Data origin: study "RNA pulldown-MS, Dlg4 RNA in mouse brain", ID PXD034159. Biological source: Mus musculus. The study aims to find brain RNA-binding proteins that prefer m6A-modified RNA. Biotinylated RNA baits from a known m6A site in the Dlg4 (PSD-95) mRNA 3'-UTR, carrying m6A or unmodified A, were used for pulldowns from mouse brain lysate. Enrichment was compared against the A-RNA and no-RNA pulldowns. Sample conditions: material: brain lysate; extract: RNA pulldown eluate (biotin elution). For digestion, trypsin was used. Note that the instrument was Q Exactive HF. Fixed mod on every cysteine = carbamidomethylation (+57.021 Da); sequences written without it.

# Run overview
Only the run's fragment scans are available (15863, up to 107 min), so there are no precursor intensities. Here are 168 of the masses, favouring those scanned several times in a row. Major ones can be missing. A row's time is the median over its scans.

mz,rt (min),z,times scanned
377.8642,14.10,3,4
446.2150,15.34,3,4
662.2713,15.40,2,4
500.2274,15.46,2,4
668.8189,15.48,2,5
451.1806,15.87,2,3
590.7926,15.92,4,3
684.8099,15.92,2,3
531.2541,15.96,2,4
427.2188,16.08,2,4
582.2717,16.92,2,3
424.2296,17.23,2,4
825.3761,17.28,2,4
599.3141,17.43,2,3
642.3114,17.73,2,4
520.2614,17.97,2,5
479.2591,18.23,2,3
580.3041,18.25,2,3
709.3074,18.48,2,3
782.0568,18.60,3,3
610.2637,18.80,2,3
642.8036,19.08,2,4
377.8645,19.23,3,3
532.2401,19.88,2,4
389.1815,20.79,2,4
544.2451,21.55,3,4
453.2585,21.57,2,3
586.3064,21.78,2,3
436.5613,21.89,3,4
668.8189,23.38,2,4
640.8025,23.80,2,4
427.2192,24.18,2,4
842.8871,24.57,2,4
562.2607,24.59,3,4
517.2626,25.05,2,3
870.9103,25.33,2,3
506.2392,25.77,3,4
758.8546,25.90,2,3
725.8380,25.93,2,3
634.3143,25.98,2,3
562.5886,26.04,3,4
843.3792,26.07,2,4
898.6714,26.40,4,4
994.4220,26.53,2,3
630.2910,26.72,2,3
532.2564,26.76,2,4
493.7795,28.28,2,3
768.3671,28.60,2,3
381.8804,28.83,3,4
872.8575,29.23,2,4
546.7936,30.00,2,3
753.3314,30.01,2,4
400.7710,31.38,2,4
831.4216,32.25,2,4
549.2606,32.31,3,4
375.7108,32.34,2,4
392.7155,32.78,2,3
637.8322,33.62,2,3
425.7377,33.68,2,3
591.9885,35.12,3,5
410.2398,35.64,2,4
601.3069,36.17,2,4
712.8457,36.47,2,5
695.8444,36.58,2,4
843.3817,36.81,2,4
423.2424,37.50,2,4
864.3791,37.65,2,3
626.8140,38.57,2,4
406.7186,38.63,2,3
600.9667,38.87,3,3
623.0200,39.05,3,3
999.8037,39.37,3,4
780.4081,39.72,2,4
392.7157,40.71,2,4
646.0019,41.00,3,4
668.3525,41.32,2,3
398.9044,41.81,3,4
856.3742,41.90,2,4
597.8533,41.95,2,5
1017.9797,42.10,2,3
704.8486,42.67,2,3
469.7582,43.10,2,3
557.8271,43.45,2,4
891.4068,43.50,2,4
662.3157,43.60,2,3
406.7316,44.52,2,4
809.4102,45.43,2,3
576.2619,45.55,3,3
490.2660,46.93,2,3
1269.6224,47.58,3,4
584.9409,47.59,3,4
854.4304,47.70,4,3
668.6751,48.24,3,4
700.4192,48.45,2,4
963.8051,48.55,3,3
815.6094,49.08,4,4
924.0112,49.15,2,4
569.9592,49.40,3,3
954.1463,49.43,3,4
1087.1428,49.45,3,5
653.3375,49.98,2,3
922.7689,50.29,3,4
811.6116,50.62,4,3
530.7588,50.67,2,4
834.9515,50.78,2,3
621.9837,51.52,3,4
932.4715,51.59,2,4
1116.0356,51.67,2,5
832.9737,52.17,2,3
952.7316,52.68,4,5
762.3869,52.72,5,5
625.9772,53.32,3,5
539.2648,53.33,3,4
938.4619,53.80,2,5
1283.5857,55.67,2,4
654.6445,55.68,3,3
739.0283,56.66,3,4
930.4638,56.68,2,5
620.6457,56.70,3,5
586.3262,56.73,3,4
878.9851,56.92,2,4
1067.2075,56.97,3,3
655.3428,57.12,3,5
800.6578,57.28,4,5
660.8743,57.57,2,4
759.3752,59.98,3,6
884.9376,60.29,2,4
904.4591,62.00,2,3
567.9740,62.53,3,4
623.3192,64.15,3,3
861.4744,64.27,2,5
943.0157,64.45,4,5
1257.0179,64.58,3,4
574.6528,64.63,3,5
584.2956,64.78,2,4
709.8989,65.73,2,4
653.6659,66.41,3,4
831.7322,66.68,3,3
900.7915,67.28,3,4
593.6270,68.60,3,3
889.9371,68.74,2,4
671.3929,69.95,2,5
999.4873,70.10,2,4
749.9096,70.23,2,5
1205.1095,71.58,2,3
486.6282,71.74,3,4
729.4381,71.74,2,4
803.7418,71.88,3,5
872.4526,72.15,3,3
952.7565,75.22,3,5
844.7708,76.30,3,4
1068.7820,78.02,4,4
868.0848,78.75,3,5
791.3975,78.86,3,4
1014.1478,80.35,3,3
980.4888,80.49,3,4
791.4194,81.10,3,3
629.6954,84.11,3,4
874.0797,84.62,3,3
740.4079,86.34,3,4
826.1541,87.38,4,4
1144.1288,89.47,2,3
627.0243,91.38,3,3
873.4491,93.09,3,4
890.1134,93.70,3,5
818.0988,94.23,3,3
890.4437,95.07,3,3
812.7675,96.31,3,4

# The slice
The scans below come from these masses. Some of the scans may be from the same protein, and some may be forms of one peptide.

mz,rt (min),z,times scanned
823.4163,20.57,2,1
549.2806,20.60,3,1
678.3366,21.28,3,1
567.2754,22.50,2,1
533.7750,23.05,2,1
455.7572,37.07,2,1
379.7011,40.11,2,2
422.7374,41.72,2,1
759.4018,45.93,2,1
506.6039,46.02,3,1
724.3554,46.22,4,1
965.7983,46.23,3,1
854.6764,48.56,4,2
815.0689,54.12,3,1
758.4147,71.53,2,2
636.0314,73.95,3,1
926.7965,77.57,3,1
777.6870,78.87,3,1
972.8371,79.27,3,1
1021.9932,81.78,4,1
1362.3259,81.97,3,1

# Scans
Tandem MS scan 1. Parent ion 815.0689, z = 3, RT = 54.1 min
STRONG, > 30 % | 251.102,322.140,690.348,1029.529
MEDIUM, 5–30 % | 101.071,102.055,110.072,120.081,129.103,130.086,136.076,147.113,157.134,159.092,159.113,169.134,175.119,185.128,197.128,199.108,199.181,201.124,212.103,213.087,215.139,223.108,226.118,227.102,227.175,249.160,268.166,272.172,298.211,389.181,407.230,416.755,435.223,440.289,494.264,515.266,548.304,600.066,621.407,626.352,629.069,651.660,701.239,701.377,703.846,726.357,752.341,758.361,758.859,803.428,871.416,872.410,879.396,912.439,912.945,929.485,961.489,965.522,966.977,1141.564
Top candidate: SYALPVAPEPAGCTPELPGEM(ox)IK
Match confidence: probable, 90%
Runners-up: none
Source protein: Ribonuclease 3 (Drosha, Q5HZJ0)
Ion assignments: immonium E (102.055), y(1)-H2O (129.103), y(1)-NH3 (130.086), immonium Y (136.076), y(1) (147.113), a(2) (223.108), int(PAG) (226.118), b(2) (251.102), int(PVA) (268.166), b(3) (322.140), y(3) (407.230), b(4) (435.223), int(PVAPE) (494.264), y(9)^2 (515.266), y(6)-CH4SO (626.352), y(6) (690.348), y(14)^2 (758.361), y(14)^2 isotope (758.859), y(7) (803.428), y(16)^2 (871.416), y(9)-CH4SO (965.522), y(9) (1029.529)

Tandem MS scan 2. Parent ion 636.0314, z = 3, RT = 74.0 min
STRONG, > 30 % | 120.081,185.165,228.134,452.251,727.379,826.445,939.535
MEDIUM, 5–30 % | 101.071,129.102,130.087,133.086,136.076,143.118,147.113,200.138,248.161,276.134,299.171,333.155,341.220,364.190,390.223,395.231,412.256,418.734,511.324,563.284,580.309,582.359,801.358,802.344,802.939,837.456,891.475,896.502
Top candidate: INLAVANTGILVFQGFTK
Match confidence: secure, 99%
Runners-up: none
Source protein: FERM, ARHGEF and pleckstrin domain-containing protein 1 (Farp1, F8VPU2)
Ion assignments: immonium Q (101.071), immonium F (120.081), y(1)-H2O (129.102), y(1)-NH3 (130.087), y(1) (147.113), a(2) (200.138), b(2) (228.134), y(2) (248.161), int(FQ) (276.134), int(NLA) (299.171), int(FQG) (333.155), b(3) (341.220), y(6)^2 (364.190), y(3) (395.231), b(4) (412.256), y(4) (452.251), b(5) (511.324), y(5)-NH3 (563.284), y(5) (580.309), b(6) (582.359), y(6) (727.379), y(7) (826.445), b(9)-NH3 (837.456), y(8) (939.535)

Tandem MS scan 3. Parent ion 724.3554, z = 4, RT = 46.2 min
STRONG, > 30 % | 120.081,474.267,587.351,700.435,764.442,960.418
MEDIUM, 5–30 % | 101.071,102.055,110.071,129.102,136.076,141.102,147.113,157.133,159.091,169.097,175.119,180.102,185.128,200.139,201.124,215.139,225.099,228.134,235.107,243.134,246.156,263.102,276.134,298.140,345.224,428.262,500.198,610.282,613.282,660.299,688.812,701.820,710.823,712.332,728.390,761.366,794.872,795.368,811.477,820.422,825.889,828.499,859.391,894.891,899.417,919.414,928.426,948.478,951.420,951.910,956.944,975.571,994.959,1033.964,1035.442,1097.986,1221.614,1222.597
Top candidate: IM(ox)EFHHSHVGQTPAESDFQLLEVAR
Match confidence: secure, 98%
Runners-up: none
Source protein: FERM, ARHGEF and pleckstrin domain-containing protein 1 (Farp1, F8VPU2)
Ion assignments: immonium Q (101.071), immonium E (102.055), immonium H (110.071), immonium F (120.081), int(PA-CO) (141.102), int(PA) (169.097), y(1) (175.119), int(LE-CO) (215.139), int(HS) (225.099), int(DF-CO) (235.107), int(LE) (243.134), y(2) (246.156), int(DF) (263.102), int(FQ) (276.134), int(PAE) (298.140), y(3) (345.224), y(4) (474.267), int(PAESD) (500.198), y(5) (587.351), b(11)^2 (660.299), y(6) (700.435), b(12)-H2O^2 (701.820), b(12)^2 (710.823), b(14)^2 (794.872), b(14)^2 isotope (795.368), y(7)-NH3 (811.477), y(7) (828.499), b(15)^2 (859.391), b(17)-H2O^2 (951.420), b(17)-NH3^2 (951.910), b(17)^2 (960.418), y(8) (975.571), b(18)^2 (1033.964), b(8) (1035.442), b(19)^2 (1097.986)

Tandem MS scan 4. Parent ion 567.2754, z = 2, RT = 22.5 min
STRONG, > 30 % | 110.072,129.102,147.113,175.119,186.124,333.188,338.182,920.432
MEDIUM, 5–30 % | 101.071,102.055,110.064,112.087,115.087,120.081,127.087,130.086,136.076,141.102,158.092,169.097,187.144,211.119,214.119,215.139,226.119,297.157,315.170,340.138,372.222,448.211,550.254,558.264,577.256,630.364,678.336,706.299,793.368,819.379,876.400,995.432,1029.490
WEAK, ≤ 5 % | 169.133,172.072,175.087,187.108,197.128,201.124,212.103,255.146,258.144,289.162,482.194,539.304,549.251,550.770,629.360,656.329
Top candidate: NVTLEEDGTR
Match confidence: secure, 99%
Runners-up: none
Source protein: Neuralized-like protein 4 (Neurl4, Q5NCX5)
Ion assignments: immonium E (102.055), immonium R-NH3 (112.087), y(1)-NH3 (158.092), y(1) (175.119), a(2) (186.124), b(2) (214.119), b(3)-H2O (297.157), b(3) (315.170), y(3) (333.188), y(4) (448.211), p-H2O^2 (558.264), y(5) (577.256), y(6) (706.299), y(7) (819.379), y(8) (920.432)

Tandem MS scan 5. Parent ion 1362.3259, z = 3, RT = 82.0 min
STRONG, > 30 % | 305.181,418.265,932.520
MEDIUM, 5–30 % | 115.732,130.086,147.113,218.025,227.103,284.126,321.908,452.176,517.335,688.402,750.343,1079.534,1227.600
Top candidate: EGPEGANLFIYHLPQEFGDQDILQM(ox)FM(ox)PFGNVISAK
Match confidence: uncertain, 60%
Runners-up: none
Source protein: CUGBP Elav-like family member 2 (Celf2, Q9Z0H4), if the peptide is right
Ion assignments: y(1)-NH3 (130.086), y(1) (147.113), int(PE) (227.103), b(3) (284.126), y(3) (305.181), y(4) (418.265), b(5)-H2O (452.176), y(5) (517.335), y(7) (688.402), b(8)-H2O (750.343), y(9) (932.520)

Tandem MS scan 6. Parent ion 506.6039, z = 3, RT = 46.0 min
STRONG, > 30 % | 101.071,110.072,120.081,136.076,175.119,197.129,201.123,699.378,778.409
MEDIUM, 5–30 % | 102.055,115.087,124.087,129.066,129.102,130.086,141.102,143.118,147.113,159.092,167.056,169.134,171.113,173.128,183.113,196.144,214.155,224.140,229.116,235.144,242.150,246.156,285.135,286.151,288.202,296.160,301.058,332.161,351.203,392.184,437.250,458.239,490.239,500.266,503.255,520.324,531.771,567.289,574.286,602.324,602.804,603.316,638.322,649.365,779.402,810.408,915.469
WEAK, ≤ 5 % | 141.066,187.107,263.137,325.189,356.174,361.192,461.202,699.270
Top candidate: DLYVSIQPVQEAR
Match confidence: probable, 95%
Runners-up: none
Source protein: RNA 3'-terminal phosphate cyclase (RtcA, Q9D7H3)
Ion assignments: immonium Q (101.071), immonium E (102.055), immonium Y (136.076), y(1) (175.119), a(2) (201.123), b(2) (229.116), y(2) (246.156), int(QPV) (325.189), b(3) (392.184), y(4) (503.255), y(5) (602.324), y(6) (699.378), y(7)-NH3 (810.408)
Probable co-eluting peptide: QLAAAFHEEFVVR (3+), giving b(2) (242.150), y(4) (520.324), y(5) (649.365), y(6) (778.409), y(7) (915.469)

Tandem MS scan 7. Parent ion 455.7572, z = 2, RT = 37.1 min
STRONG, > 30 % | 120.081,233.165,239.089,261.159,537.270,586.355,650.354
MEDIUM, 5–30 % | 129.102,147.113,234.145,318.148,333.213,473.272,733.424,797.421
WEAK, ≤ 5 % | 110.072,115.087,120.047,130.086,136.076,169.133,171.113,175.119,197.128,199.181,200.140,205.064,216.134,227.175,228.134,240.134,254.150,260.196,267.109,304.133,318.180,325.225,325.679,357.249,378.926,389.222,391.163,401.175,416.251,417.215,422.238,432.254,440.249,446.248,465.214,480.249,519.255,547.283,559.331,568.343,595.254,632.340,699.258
Top candidate: LFIGM(ox)VSK
Match confidence: secure, 99%
Runners-up: none
Source protein: CUGBP Elav-like family member 2 (Celf2, Q9Z0H4)
Ion assignments: immonium F (120.081), y(1)-H2O (129.102), y(1)-NH3 (130.086), y(1) (147.113), int(IG) (171.113), int(GM(ox)) (205.064), y(2)-H2O (216.134), a(2) (233.165), y(2) (234.145), b(2) (261.159), int(GM(ox)V) (304.133), int(IGM(ox)) (318.148), int(FIG) (318.180), y(6)^2 (325.679), y(3) (333.213), int(GM(ox)VS) (391.163), y(4)-CH4SO (416.251), int(IGM(ox)V) (417.215), int(FIGM(ox)) (465.214), y(5)-CH4SO (473.272), y(4) (480.249), y(5)-H2O (519.255), y(5) (537.270), y(6)-CH4SO (586.355), y(6)-H2O (632.340), y(6) (650.354), y(7)-CH4SO (733.424), y(7) (797.421)

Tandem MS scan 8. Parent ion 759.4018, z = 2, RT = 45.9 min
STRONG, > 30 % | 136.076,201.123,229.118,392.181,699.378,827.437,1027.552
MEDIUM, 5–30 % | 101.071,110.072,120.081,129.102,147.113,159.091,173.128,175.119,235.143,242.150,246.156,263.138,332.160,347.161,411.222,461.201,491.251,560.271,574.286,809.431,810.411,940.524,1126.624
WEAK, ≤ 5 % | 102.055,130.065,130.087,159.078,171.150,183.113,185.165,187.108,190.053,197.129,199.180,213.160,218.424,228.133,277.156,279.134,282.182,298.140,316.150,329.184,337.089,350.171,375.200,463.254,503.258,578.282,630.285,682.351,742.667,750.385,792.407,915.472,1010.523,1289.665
The same neutral mass as scan 6, in a different charge state and at about the same time. The peaks in common include that scan's b(2), b(3), y(1), y(2), y(4) and y(6).
Top candidate: DLYVSIQPVQEAR
Match confidence: secure, 99%
Runners-up: none
Source protein: RNA 3'-terminal phosphate cyclase (RtcA, Q9D7H3)
Ion assignments: immonium Q (101.071), immonium E (102.055), immonium Y (136.076), y(1) (175.119), int(VS) (187.108), int(PV) (197.129), a(2) (201.123), int(VQ) (228.133), b(2) (229.118), int(YV-CO) (235.143), int(IQ) (242.150), y(2) (246.156), int(YV) (263.138), int(LY) (277.156), int(SIQ) (329.184), int(YVS-H2O) (332.160), int(YVS) (350.171), y(3) (375.200), b(3) (392.181), a(4) (463.254), b(4) (491.251), y(4) (503.258), b(5)-H2O (560.271), b(5) (578.282), y(6)-NH3 (682.351), y(6) (699.378), y(7)-H2O (809.431), y(7)-NH3 (810.411), y(7) (827.437), y(8) (940.524), y(9)-NH3 (1010.523), y(9) (1027.552), y(10) (1126.624)

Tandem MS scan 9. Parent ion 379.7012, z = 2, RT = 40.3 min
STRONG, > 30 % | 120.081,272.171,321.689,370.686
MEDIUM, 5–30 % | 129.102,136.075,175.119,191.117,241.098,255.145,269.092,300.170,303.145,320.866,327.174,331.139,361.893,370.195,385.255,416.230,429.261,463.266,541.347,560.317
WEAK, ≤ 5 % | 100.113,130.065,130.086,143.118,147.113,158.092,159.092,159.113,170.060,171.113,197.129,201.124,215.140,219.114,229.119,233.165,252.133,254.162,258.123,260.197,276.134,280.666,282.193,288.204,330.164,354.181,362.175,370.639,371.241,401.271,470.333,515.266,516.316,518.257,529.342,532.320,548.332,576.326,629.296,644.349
Top candidate: none found

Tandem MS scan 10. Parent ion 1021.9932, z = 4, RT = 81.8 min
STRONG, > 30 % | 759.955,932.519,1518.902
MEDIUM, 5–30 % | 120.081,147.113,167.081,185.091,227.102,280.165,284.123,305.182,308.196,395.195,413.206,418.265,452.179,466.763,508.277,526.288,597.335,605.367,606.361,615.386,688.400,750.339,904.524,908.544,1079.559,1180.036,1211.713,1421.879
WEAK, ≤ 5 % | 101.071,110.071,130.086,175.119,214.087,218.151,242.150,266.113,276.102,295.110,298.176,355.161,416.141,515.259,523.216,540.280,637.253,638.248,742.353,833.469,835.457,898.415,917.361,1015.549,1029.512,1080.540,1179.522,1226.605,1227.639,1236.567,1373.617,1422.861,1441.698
Top candidate: EGPEGANLFIYHLPQEFGDQDILQM(ox)FM(ox)PFGNVISAK
Match confidence: probable, 90%
Runners-up: none
Source protein: CUGBP Elav-like family member 2 (Celf2, Q9Z0H4)
Ion assignments: immonium Q (101.071), immonium H (110.071), immonium F (120.081), y(1)-NH3 (130.086), y(1) (147.113), y(2) (218.151), b(3)-H2O (266.113), b(3) (284.123), y(3) (305.182), int(PQE) (355.161), int(GDQD) (416.141), y(4) (418.265), b(5)-H2O (452.179), y(9)^2 (466.763), int(PFGNV) (515.259), b(6)-H2O (523.216), y(10)^2 (540.280), b(7)-H2O (637.253), b(7)-NH3 (638.248), y(7) (688.400), y(13)-H2O^2 (742.353), b(8)-H2O (750.339), y(8) (835.457), y(9) (932.519), y(10)-CH4SO (1015.549), y(10) (1079.559), b(21)^2 (1179.522), y(11) (1226.605), b(13) (1441.698)

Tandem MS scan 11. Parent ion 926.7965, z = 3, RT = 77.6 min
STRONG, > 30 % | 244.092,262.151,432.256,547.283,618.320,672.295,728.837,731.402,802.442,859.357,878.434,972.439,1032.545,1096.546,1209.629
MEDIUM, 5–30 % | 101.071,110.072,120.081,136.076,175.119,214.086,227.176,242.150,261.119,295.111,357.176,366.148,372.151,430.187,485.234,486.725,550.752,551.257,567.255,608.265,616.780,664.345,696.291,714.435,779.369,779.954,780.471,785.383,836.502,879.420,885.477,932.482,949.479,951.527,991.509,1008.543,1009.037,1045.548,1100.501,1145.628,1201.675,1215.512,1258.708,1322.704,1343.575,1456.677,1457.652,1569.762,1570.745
Top candidate: HGGTVDEYLQDQLIIFM(ox)ALAN(deam)GISR
Match confidence: secure, 99%
Runners-up: none
Source protein: RNA 3'-terminal phosphate cyclase (RtcA, Q9D7H3)
Ion assignments: immonium Q (101.071), immonium H (110.072), immonium F (120.081), immonium Y (136.076), y(1) (175.119), int(LI) (227.176), int(LQ) (242.150), int(QD) (244.092), y(2) (262.151), int(FM(ox)) (295.111), int(LQD) (357.176), int(FM(ox)A) (366.148), int(QDQ) (372.151), b(8)^2 (430.187), y(4) (432.256), int(LQDQ) (485.234), b(9)^2 (486.725), y(5) (547.283), b(10)^2 (550.752), b(10)^2 isotope (551.257), b(6) (567.255), b(11)^2 (608.265), y(6) (618.320), b(12)^2 (672.295), b(7) (696.291), b(13)^2 (728.837), y(7) (731.402), b(14)^2 (785.383), y(8) (802.442), b(8) (859.357), y(9)-CH4SO (885.477), y(9) (949.479), b(9) (972.439), y(10)-CH4SO (1032.545), y(10) (1096.546), b(10) (1100.501), y(11)-CH4SO (1145.628), y(11) (1209.629), b(11) (1215.512), y(12)-CH4SO (1258.708), y(12) (1322.704), b(12) (1343.575), b(13) (1456.677), b(14) (1569.762)

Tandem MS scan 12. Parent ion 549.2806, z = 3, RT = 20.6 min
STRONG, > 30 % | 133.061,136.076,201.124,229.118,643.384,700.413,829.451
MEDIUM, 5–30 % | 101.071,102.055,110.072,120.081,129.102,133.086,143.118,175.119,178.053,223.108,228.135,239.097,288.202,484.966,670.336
Top candidate: VEVDGGIM(ox)EGGGQILR
Match confidence: probable, 90%
Runners-up: none
Source protein: RNA 3'-terminal phosphate cyclase (RtcA, Q9D7H3)
Ion assignments: immonium Q (101.071), immonium E (102.055), y(1) (175.119), a(2) (201.124), int(GGI) (228.135), b(2) (229.118), y(2) (288.202), y(6) (643.384), b(7) (670.336), y(7) (700.413), y(8) (829.451)

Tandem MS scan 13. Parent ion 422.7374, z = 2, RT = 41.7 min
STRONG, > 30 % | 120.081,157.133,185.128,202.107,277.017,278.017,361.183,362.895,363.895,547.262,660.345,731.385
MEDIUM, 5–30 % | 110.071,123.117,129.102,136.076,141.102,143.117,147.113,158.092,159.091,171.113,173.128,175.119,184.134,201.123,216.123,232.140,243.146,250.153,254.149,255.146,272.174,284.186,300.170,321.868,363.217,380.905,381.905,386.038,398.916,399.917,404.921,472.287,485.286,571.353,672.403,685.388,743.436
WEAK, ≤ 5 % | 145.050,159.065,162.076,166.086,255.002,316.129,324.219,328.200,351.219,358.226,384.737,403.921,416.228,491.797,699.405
Top candidate: LALWEGR
Match confidence: secure, 99%
Runners-up: none
Source protein: FERM, ARHGEF and pleckstrin domain-containing protein 1 (Farp1, F8VPU2)
Ion assignments: a(2) (157.133), y(1)-NH3 (158.092), immonium W (159.091), y(1) (175.119), b(2) (185.128), y(2) (232.140), y(3) (361.183), y(4) (547.262), y(5) (660.345), y(6) (731.385)

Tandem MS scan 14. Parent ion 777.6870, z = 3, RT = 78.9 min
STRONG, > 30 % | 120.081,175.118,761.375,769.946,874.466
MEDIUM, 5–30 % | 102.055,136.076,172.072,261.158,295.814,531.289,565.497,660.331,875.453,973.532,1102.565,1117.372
Top candidate: NGDENYM(ox)EFLEVLTEQLDR
Match confidence: probable, 90%
Runners-up: none
Source protein: Solute carrier family 12 member 5 (Slc12a5, Q91V14)
Ion assignments: immonium E (102.055), immonium F (120.081), immonium Y (136.076), b(2) (172.072), y(1) (175.118), int(FL) (261.158), y(4) (531.289), y(5) (660.331), y(6) (761.375), y(7) (874.466), y(8) (973.532), y(9) (1102.565)

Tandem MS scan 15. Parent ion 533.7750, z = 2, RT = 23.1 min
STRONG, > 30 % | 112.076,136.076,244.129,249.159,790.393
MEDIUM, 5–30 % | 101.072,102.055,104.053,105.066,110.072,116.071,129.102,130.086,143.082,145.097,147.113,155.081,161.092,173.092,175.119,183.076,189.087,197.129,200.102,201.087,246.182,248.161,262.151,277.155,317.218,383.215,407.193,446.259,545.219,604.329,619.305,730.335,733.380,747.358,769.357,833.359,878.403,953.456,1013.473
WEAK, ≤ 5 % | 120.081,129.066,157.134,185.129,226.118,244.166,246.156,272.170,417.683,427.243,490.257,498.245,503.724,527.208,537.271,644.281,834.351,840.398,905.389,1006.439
Top candidate: IYGESAEAVK
Match confidence: secure, 99%
Runners-up: none
Source protein: RNA-binding protein FXR1 (Fxr1, Q61584)
Ion assignments: immonium E (102.055), y(1)-H2O (129.102), y(1)-NH3 (130.086), immonium Y (136.076), y(1) (147.113), int(AE-CO) (173.092), int(AE-H2O) (183.076), int(AE) (201.087), y(2) (246.182), a(2) (249.159), b(2) (277.155), y(3) (317.218), y(4) (446.259), y(6) (604.329), y(8) (790.393), y(9) (953.456)

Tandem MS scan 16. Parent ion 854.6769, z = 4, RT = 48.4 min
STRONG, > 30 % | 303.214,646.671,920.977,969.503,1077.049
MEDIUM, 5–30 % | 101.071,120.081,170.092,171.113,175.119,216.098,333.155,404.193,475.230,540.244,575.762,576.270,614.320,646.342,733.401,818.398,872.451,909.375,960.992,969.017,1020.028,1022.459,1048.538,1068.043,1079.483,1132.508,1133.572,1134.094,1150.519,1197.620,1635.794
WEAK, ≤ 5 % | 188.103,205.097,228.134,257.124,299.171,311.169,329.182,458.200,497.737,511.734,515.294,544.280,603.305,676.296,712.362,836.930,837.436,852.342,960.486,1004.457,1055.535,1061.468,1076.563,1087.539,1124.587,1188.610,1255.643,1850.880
Top candidate: FGQAATM(ox)EGIGAIGGTPPAFNRPAPGAEFAPNKR at M+1
Match confidence: probable, 90%
Runners-up: none
Source protein: Non-POU domain-containing octamer-binding protein (Nono, Q99K48)
Ion assignments: immonium Q (101.071), immonium F (120.081), y(1) (175.119), b(2) (205.097), int(GGT) (216.098), int(GIG) (228.134), int(GQA) (257.124), int(GIGA) (299.171), y(2) (303.214), int(IGGT) (329.182), b(3) (333.155), b(4) (404.193), b(5)-NH3 (458.200), b(5) (475.230), y(18)^3 (646.342), y(18)^3 isotope (646.671), b(9) (909.375), y(18)^2 (969.017), b(10)-H2O (1004.457), b(10) (1022.459), b(11)-H2O (1061.468), y(21)-NH3^2 (1068.043), y(21)^2 (1076.563), b(11) (1079.483), y(22)-NH3^2 (1124.587), b(12)-H2O (1132.508), b(12) (1150.519), y(24)-NH3^2 (1188.610)

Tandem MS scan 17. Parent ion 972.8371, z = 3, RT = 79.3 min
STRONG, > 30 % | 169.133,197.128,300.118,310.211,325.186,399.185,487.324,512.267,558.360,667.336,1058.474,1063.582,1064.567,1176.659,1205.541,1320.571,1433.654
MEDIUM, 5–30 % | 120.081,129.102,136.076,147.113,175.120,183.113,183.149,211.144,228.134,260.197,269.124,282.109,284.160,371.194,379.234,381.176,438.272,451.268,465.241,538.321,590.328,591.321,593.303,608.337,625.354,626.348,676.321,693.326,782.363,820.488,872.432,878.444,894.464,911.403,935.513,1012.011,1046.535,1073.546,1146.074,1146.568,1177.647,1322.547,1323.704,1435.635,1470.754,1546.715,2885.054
Top candidate: ISTPLNPGNPVNNQM(ox)FIQDYVANLLK
Match confidence: probable, 90%
Runners-up: none
Source protein: Exportin-1 (Xpo1, Q6P5F9)
Ion assignments: immonium F (120.081), y(1)-H2O (129.102), immonium Y (136.076), y(1) (147.113), b(2)-H2O (183.113), y(2) (260.197), int(NPG) (269.124), b(3)-H2O (284.160), int(PLN) (325.186), int(PGNPV) (465.241), y(4) (487.324), y(5) (558.360), int(PLNPGN) (593.303), b(6)-H2O (608.337), b(6) (626.348), y(7) (820.488), b(9) (894.464), y(8) (935.513), y(17)^2 (1012.011), y(9)-NH3 (1046.535), y(9) (1063.582), b(11)-NH3 (1073.546), y(20)^2 (1146.074), y(10) (1176.659), y(12) (1470.754)

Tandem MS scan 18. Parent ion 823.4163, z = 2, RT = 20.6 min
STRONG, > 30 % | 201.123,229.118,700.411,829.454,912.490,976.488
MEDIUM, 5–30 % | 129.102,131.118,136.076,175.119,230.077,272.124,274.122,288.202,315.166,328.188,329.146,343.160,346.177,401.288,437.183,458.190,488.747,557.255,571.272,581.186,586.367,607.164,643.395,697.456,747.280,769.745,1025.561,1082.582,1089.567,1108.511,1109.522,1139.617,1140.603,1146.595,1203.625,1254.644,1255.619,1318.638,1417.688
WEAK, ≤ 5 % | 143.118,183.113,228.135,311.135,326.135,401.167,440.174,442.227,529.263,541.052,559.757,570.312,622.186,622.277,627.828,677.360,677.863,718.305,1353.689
Same neutral mass as scan 12, at another charge and at about the same time. Recurring here: scan 12's b(2), y(1), y(2), y(6), y(7) and y(8).
Top candidate: VEVDGGIM(ox)EGGGQILR
Match confidence: secure, 99%
Runners-up: none
Source protein: RNA 3'-terminal phosphate cyclase (RtcA, Q9D7H3)
Ion assignments: y(1) (175.119), a(2) (201.123), int(GGI) (228.135), b(2) (229.118), int(DGG) (230.077), int(VDG) (272.124), y(2) (288.202), b(3) (328.188), int(VDGG) (329.146), int(DGGI) (343.160), int(EVDG) (401.167), y(3) (401.288), y(9)^2 (488.747), a(6) (529.263), b(6) (557.255), y(5) (586.367), y(6) (643.395), y(7) (700.411), y(8) (829.454), y(9)-CH4SO (912.490), y(9) (976.488), y(10) (1089.567), y(12)-CH4SO (1139.617), y(11) (1146.595), y(12) (1203.625), y(13)-CH4SO (1254.644), y(13) (1318.638)

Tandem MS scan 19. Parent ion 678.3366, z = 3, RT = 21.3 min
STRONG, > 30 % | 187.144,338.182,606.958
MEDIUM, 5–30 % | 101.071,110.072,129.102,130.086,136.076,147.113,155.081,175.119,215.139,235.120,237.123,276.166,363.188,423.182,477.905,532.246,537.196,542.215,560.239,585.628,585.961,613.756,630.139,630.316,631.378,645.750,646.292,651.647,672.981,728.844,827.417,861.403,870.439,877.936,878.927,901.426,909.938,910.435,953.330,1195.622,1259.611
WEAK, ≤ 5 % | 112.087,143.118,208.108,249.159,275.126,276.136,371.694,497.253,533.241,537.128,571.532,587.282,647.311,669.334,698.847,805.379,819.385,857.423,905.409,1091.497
Top candidate: TLPGMHHPIQM(ox)KPADSEK
Match confidence: probable, 90%
Runners-up: none
Source protein: CUGBP Elav-like family member 2 (Celf2, Q9Z0H4)
Ion assignments: immonium Q (101.071), immonium H (110.072), y(1)-H2O (129.102), y(1)-NH3 (130.086), y(1) (147.113), a(2) (187.144), b(2) (215.139), y(5)^2 (275.126), y(3) (363.188), int(PGMH) (423.182), int(PGMHH) (560.239), y(16)^3 (606.958), b(11)^2 (630.316), y(6) (646.292), y(12)^2 (698.847), y(15)^2 (861.403), b(16)-H2O^2 (870.439), y(16)-CH4SO^2 (877.936), y(16)-NH3^2 (901.426), y(16)^2 (909.938), y(16)^2 isotope (910.435), b(11) (1259.611)

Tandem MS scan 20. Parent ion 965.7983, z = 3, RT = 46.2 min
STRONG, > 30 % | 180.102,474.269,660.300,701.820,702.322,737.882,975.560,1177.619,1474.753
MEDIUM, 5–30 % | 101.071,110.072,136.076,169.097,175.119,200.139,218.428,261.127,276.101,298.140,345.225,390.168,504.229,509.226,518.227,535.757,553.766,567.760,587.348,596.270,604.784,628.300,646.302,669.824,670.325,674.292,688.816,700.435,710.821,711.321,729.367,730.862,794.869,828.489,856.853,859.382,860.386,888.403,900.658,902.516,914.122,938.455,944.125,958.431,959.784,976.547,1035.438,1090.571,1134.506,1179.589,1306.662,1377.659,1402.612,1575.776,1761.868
Top candidate: IM(ox)EFHHSHVGQTPAESDFQLLEVAR at M+1
Match confidence: probable, 90%
Runners-up: none
Source protein: FERM, ARHGEF and pleckstrin domain-containing protein 1 (Farp1, F8VPU2)
Ion assignments: immonium Q (101.071), immonium H (110.072), int(PA) (169.097), y(1) (175.119), b(2) (261.127), int(PAE) (298.140), y(3) (345.225), b(3) (390.168), y(4) (474.269), b(8)-H2O^2 (509.226), b(8)^2 (518.227), b(9)^2 (567.760), y(5) (587.348), b(10)^2 (596.270), a(5) (646.302), b(11)^2 (660.300), b(5) (674.292), y(6) (700.435), b(12)-H2O^2 (701.820), b(12)-NH3^2 (702.322), b(12)^2 (710.821), b(12)^2 isotope (711.321), y(13)-NH3^2 (729.367), y(13)^2 (737.882), b(14)^2 (794.869), y(7) (828.489), b(15)^2 (859.382), p-NH3^3 (959.784), y(8) (975.560), b(8) (1035.438), y(9) (1090.571), b(9) (1134.506), y(10) (1177.619), y(21)^2 (1179.589), y(11) (1306.662), b(12)-H2O (1402.612), y(13) (1474.753), y(14) (1575.776)

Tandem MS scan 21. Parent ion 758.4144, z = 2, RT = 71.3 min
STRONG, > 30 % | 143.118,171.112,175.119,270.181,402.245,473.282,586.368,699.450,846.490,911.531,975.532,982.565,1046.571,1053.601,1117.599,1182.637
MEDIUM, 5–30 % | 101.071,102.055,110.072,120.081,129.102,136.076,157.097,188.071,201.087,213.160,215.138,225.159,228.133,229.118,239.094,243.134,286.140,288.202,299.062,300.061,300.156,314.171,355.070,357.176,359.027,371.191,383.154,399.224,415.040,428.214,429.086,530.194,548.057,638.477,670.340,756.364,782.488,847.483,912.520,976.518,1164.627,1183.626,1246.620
Top candidate: VGIEAAEM(ox)LLANLR
Match confidence: secure, 99%
Runners-up: none
Source protein: RNA 3'-terminal phosphate cyclase (RtcA, Q9D7H3)
Ion assignments: immonium E (102.055), a(2) (129.102), int(GI-CO) (143.118), b(2) (157.097), int(GI) (171.112), y(1) (175.119), int(EA) (201.087), int(IE-CO) (215.138), int(NL) (228.133), int(IE) (243.134), b(3) (270.181), y(2) (288.202), int(GIE) (300.156), int(IEA) (314.171), int(GIEA) (371.191), b(4) (399.224), y(3) (402.245), y(4) (473.282), y(5) (586.368), b(7) (670.340), y(6) (699.450), y(7)-CH4SO (782.488), y(7) (846.490), y(8)-CH4SO (911.531), y(8) (975.532), y(9)-CH4SO (982.565), y(9) (1046.571), y(10)-CH4SO (1053.601), y(10) (1117.599), b(12)-CH4SO (1164.627)

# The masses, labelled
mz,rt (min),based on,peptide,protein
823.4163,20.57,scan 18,VEVDGGIM(ox)EGGGQILR,RtcA
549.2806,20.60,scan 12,VEVDGGIM(ox)EGGGQILR,RtcA
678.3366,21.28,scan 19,TLPGMHHPIQM(ox)KPADSEK,Celf2
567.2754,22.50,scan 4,NVTLEEDGTR,Neurl4
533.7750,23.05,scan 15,IYGESAEAVK,Fxr1
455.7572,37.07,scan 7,LFIGM(ox)VSK,Celf2
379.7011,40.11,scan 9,unknown,-
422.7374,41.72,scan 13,LALWEGR,Farp1
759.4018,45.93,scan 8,DLYVSIQPVQEAR,RtcA
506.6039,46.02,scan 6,DLYVSIQPVQEAR,RtcA
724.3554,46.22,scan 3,IM(ox)EFHHSHVGQTPAESDFQLLEVAR,Farp1
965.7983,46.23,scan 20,IM(ox)EFHHSHVGQTPAESDFQLLEVAR at M+1,Farp1
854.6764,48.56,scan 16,FGQAATM(ox)EGIGAIGGTPPAFNRPAPGAEFAPNKR at M+1,Nono
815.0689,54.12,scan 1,SYALPVAPEPAGCTPELPGEM(ox)IK,Drosha
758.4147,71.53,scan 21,VGIEAAEM(ox)LLANLR,RtcA
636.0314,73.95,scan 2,INLAVANTGILVFQGFTK,Farp1
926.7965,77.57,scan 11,HGGTVDEYLQDQLIIFM(ox)ALAN(deam)GISR,RtcA
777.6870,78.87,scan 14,NGDENYM(ox)EFLEVLTEQLDR,Slc12a5
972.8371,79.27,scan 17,ISTPLNPGNPVNNQM(ox)FIQDYVANLLK,Xpo1
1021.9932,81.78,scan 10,EGPEGANLFIYHLPQEFGDQDILQM(ox)FM(ox)PFGNVISAK,Celf2
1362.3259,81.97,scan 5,EGPEGANLFIYHLPQEFGDQDILQM(ox)FM(ox)PFGNVISAK (uncertain),"Celf2, if the peptide is right"

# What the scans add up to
- Scans 2, 3, 13 and 20: 3 peptides of FERM, ARHGEF and pleckstrin domain-containing protein 1 (Farp1, F8VPU2). These scans cover residues 196-220, 240-257 and 608-614 of its 1048 residues.
- Scans 6, 8, 11, 12, 18 and 21: 4 peptides of RNA 3'-terminal phosphate cyclase (RtcA, Q9D7H3). These scans cover residues 6-21, 224-236 and 273-311 of its 366 residues.
- Scans 7, 10 and 19: 3 peptides of CUGBP Elav-like family member 2 (Celf2, Q9Z0H4). These scans cover residues 108-125, 134-141 and 418-453 of its 508 residues. Scan 5 may belong here too.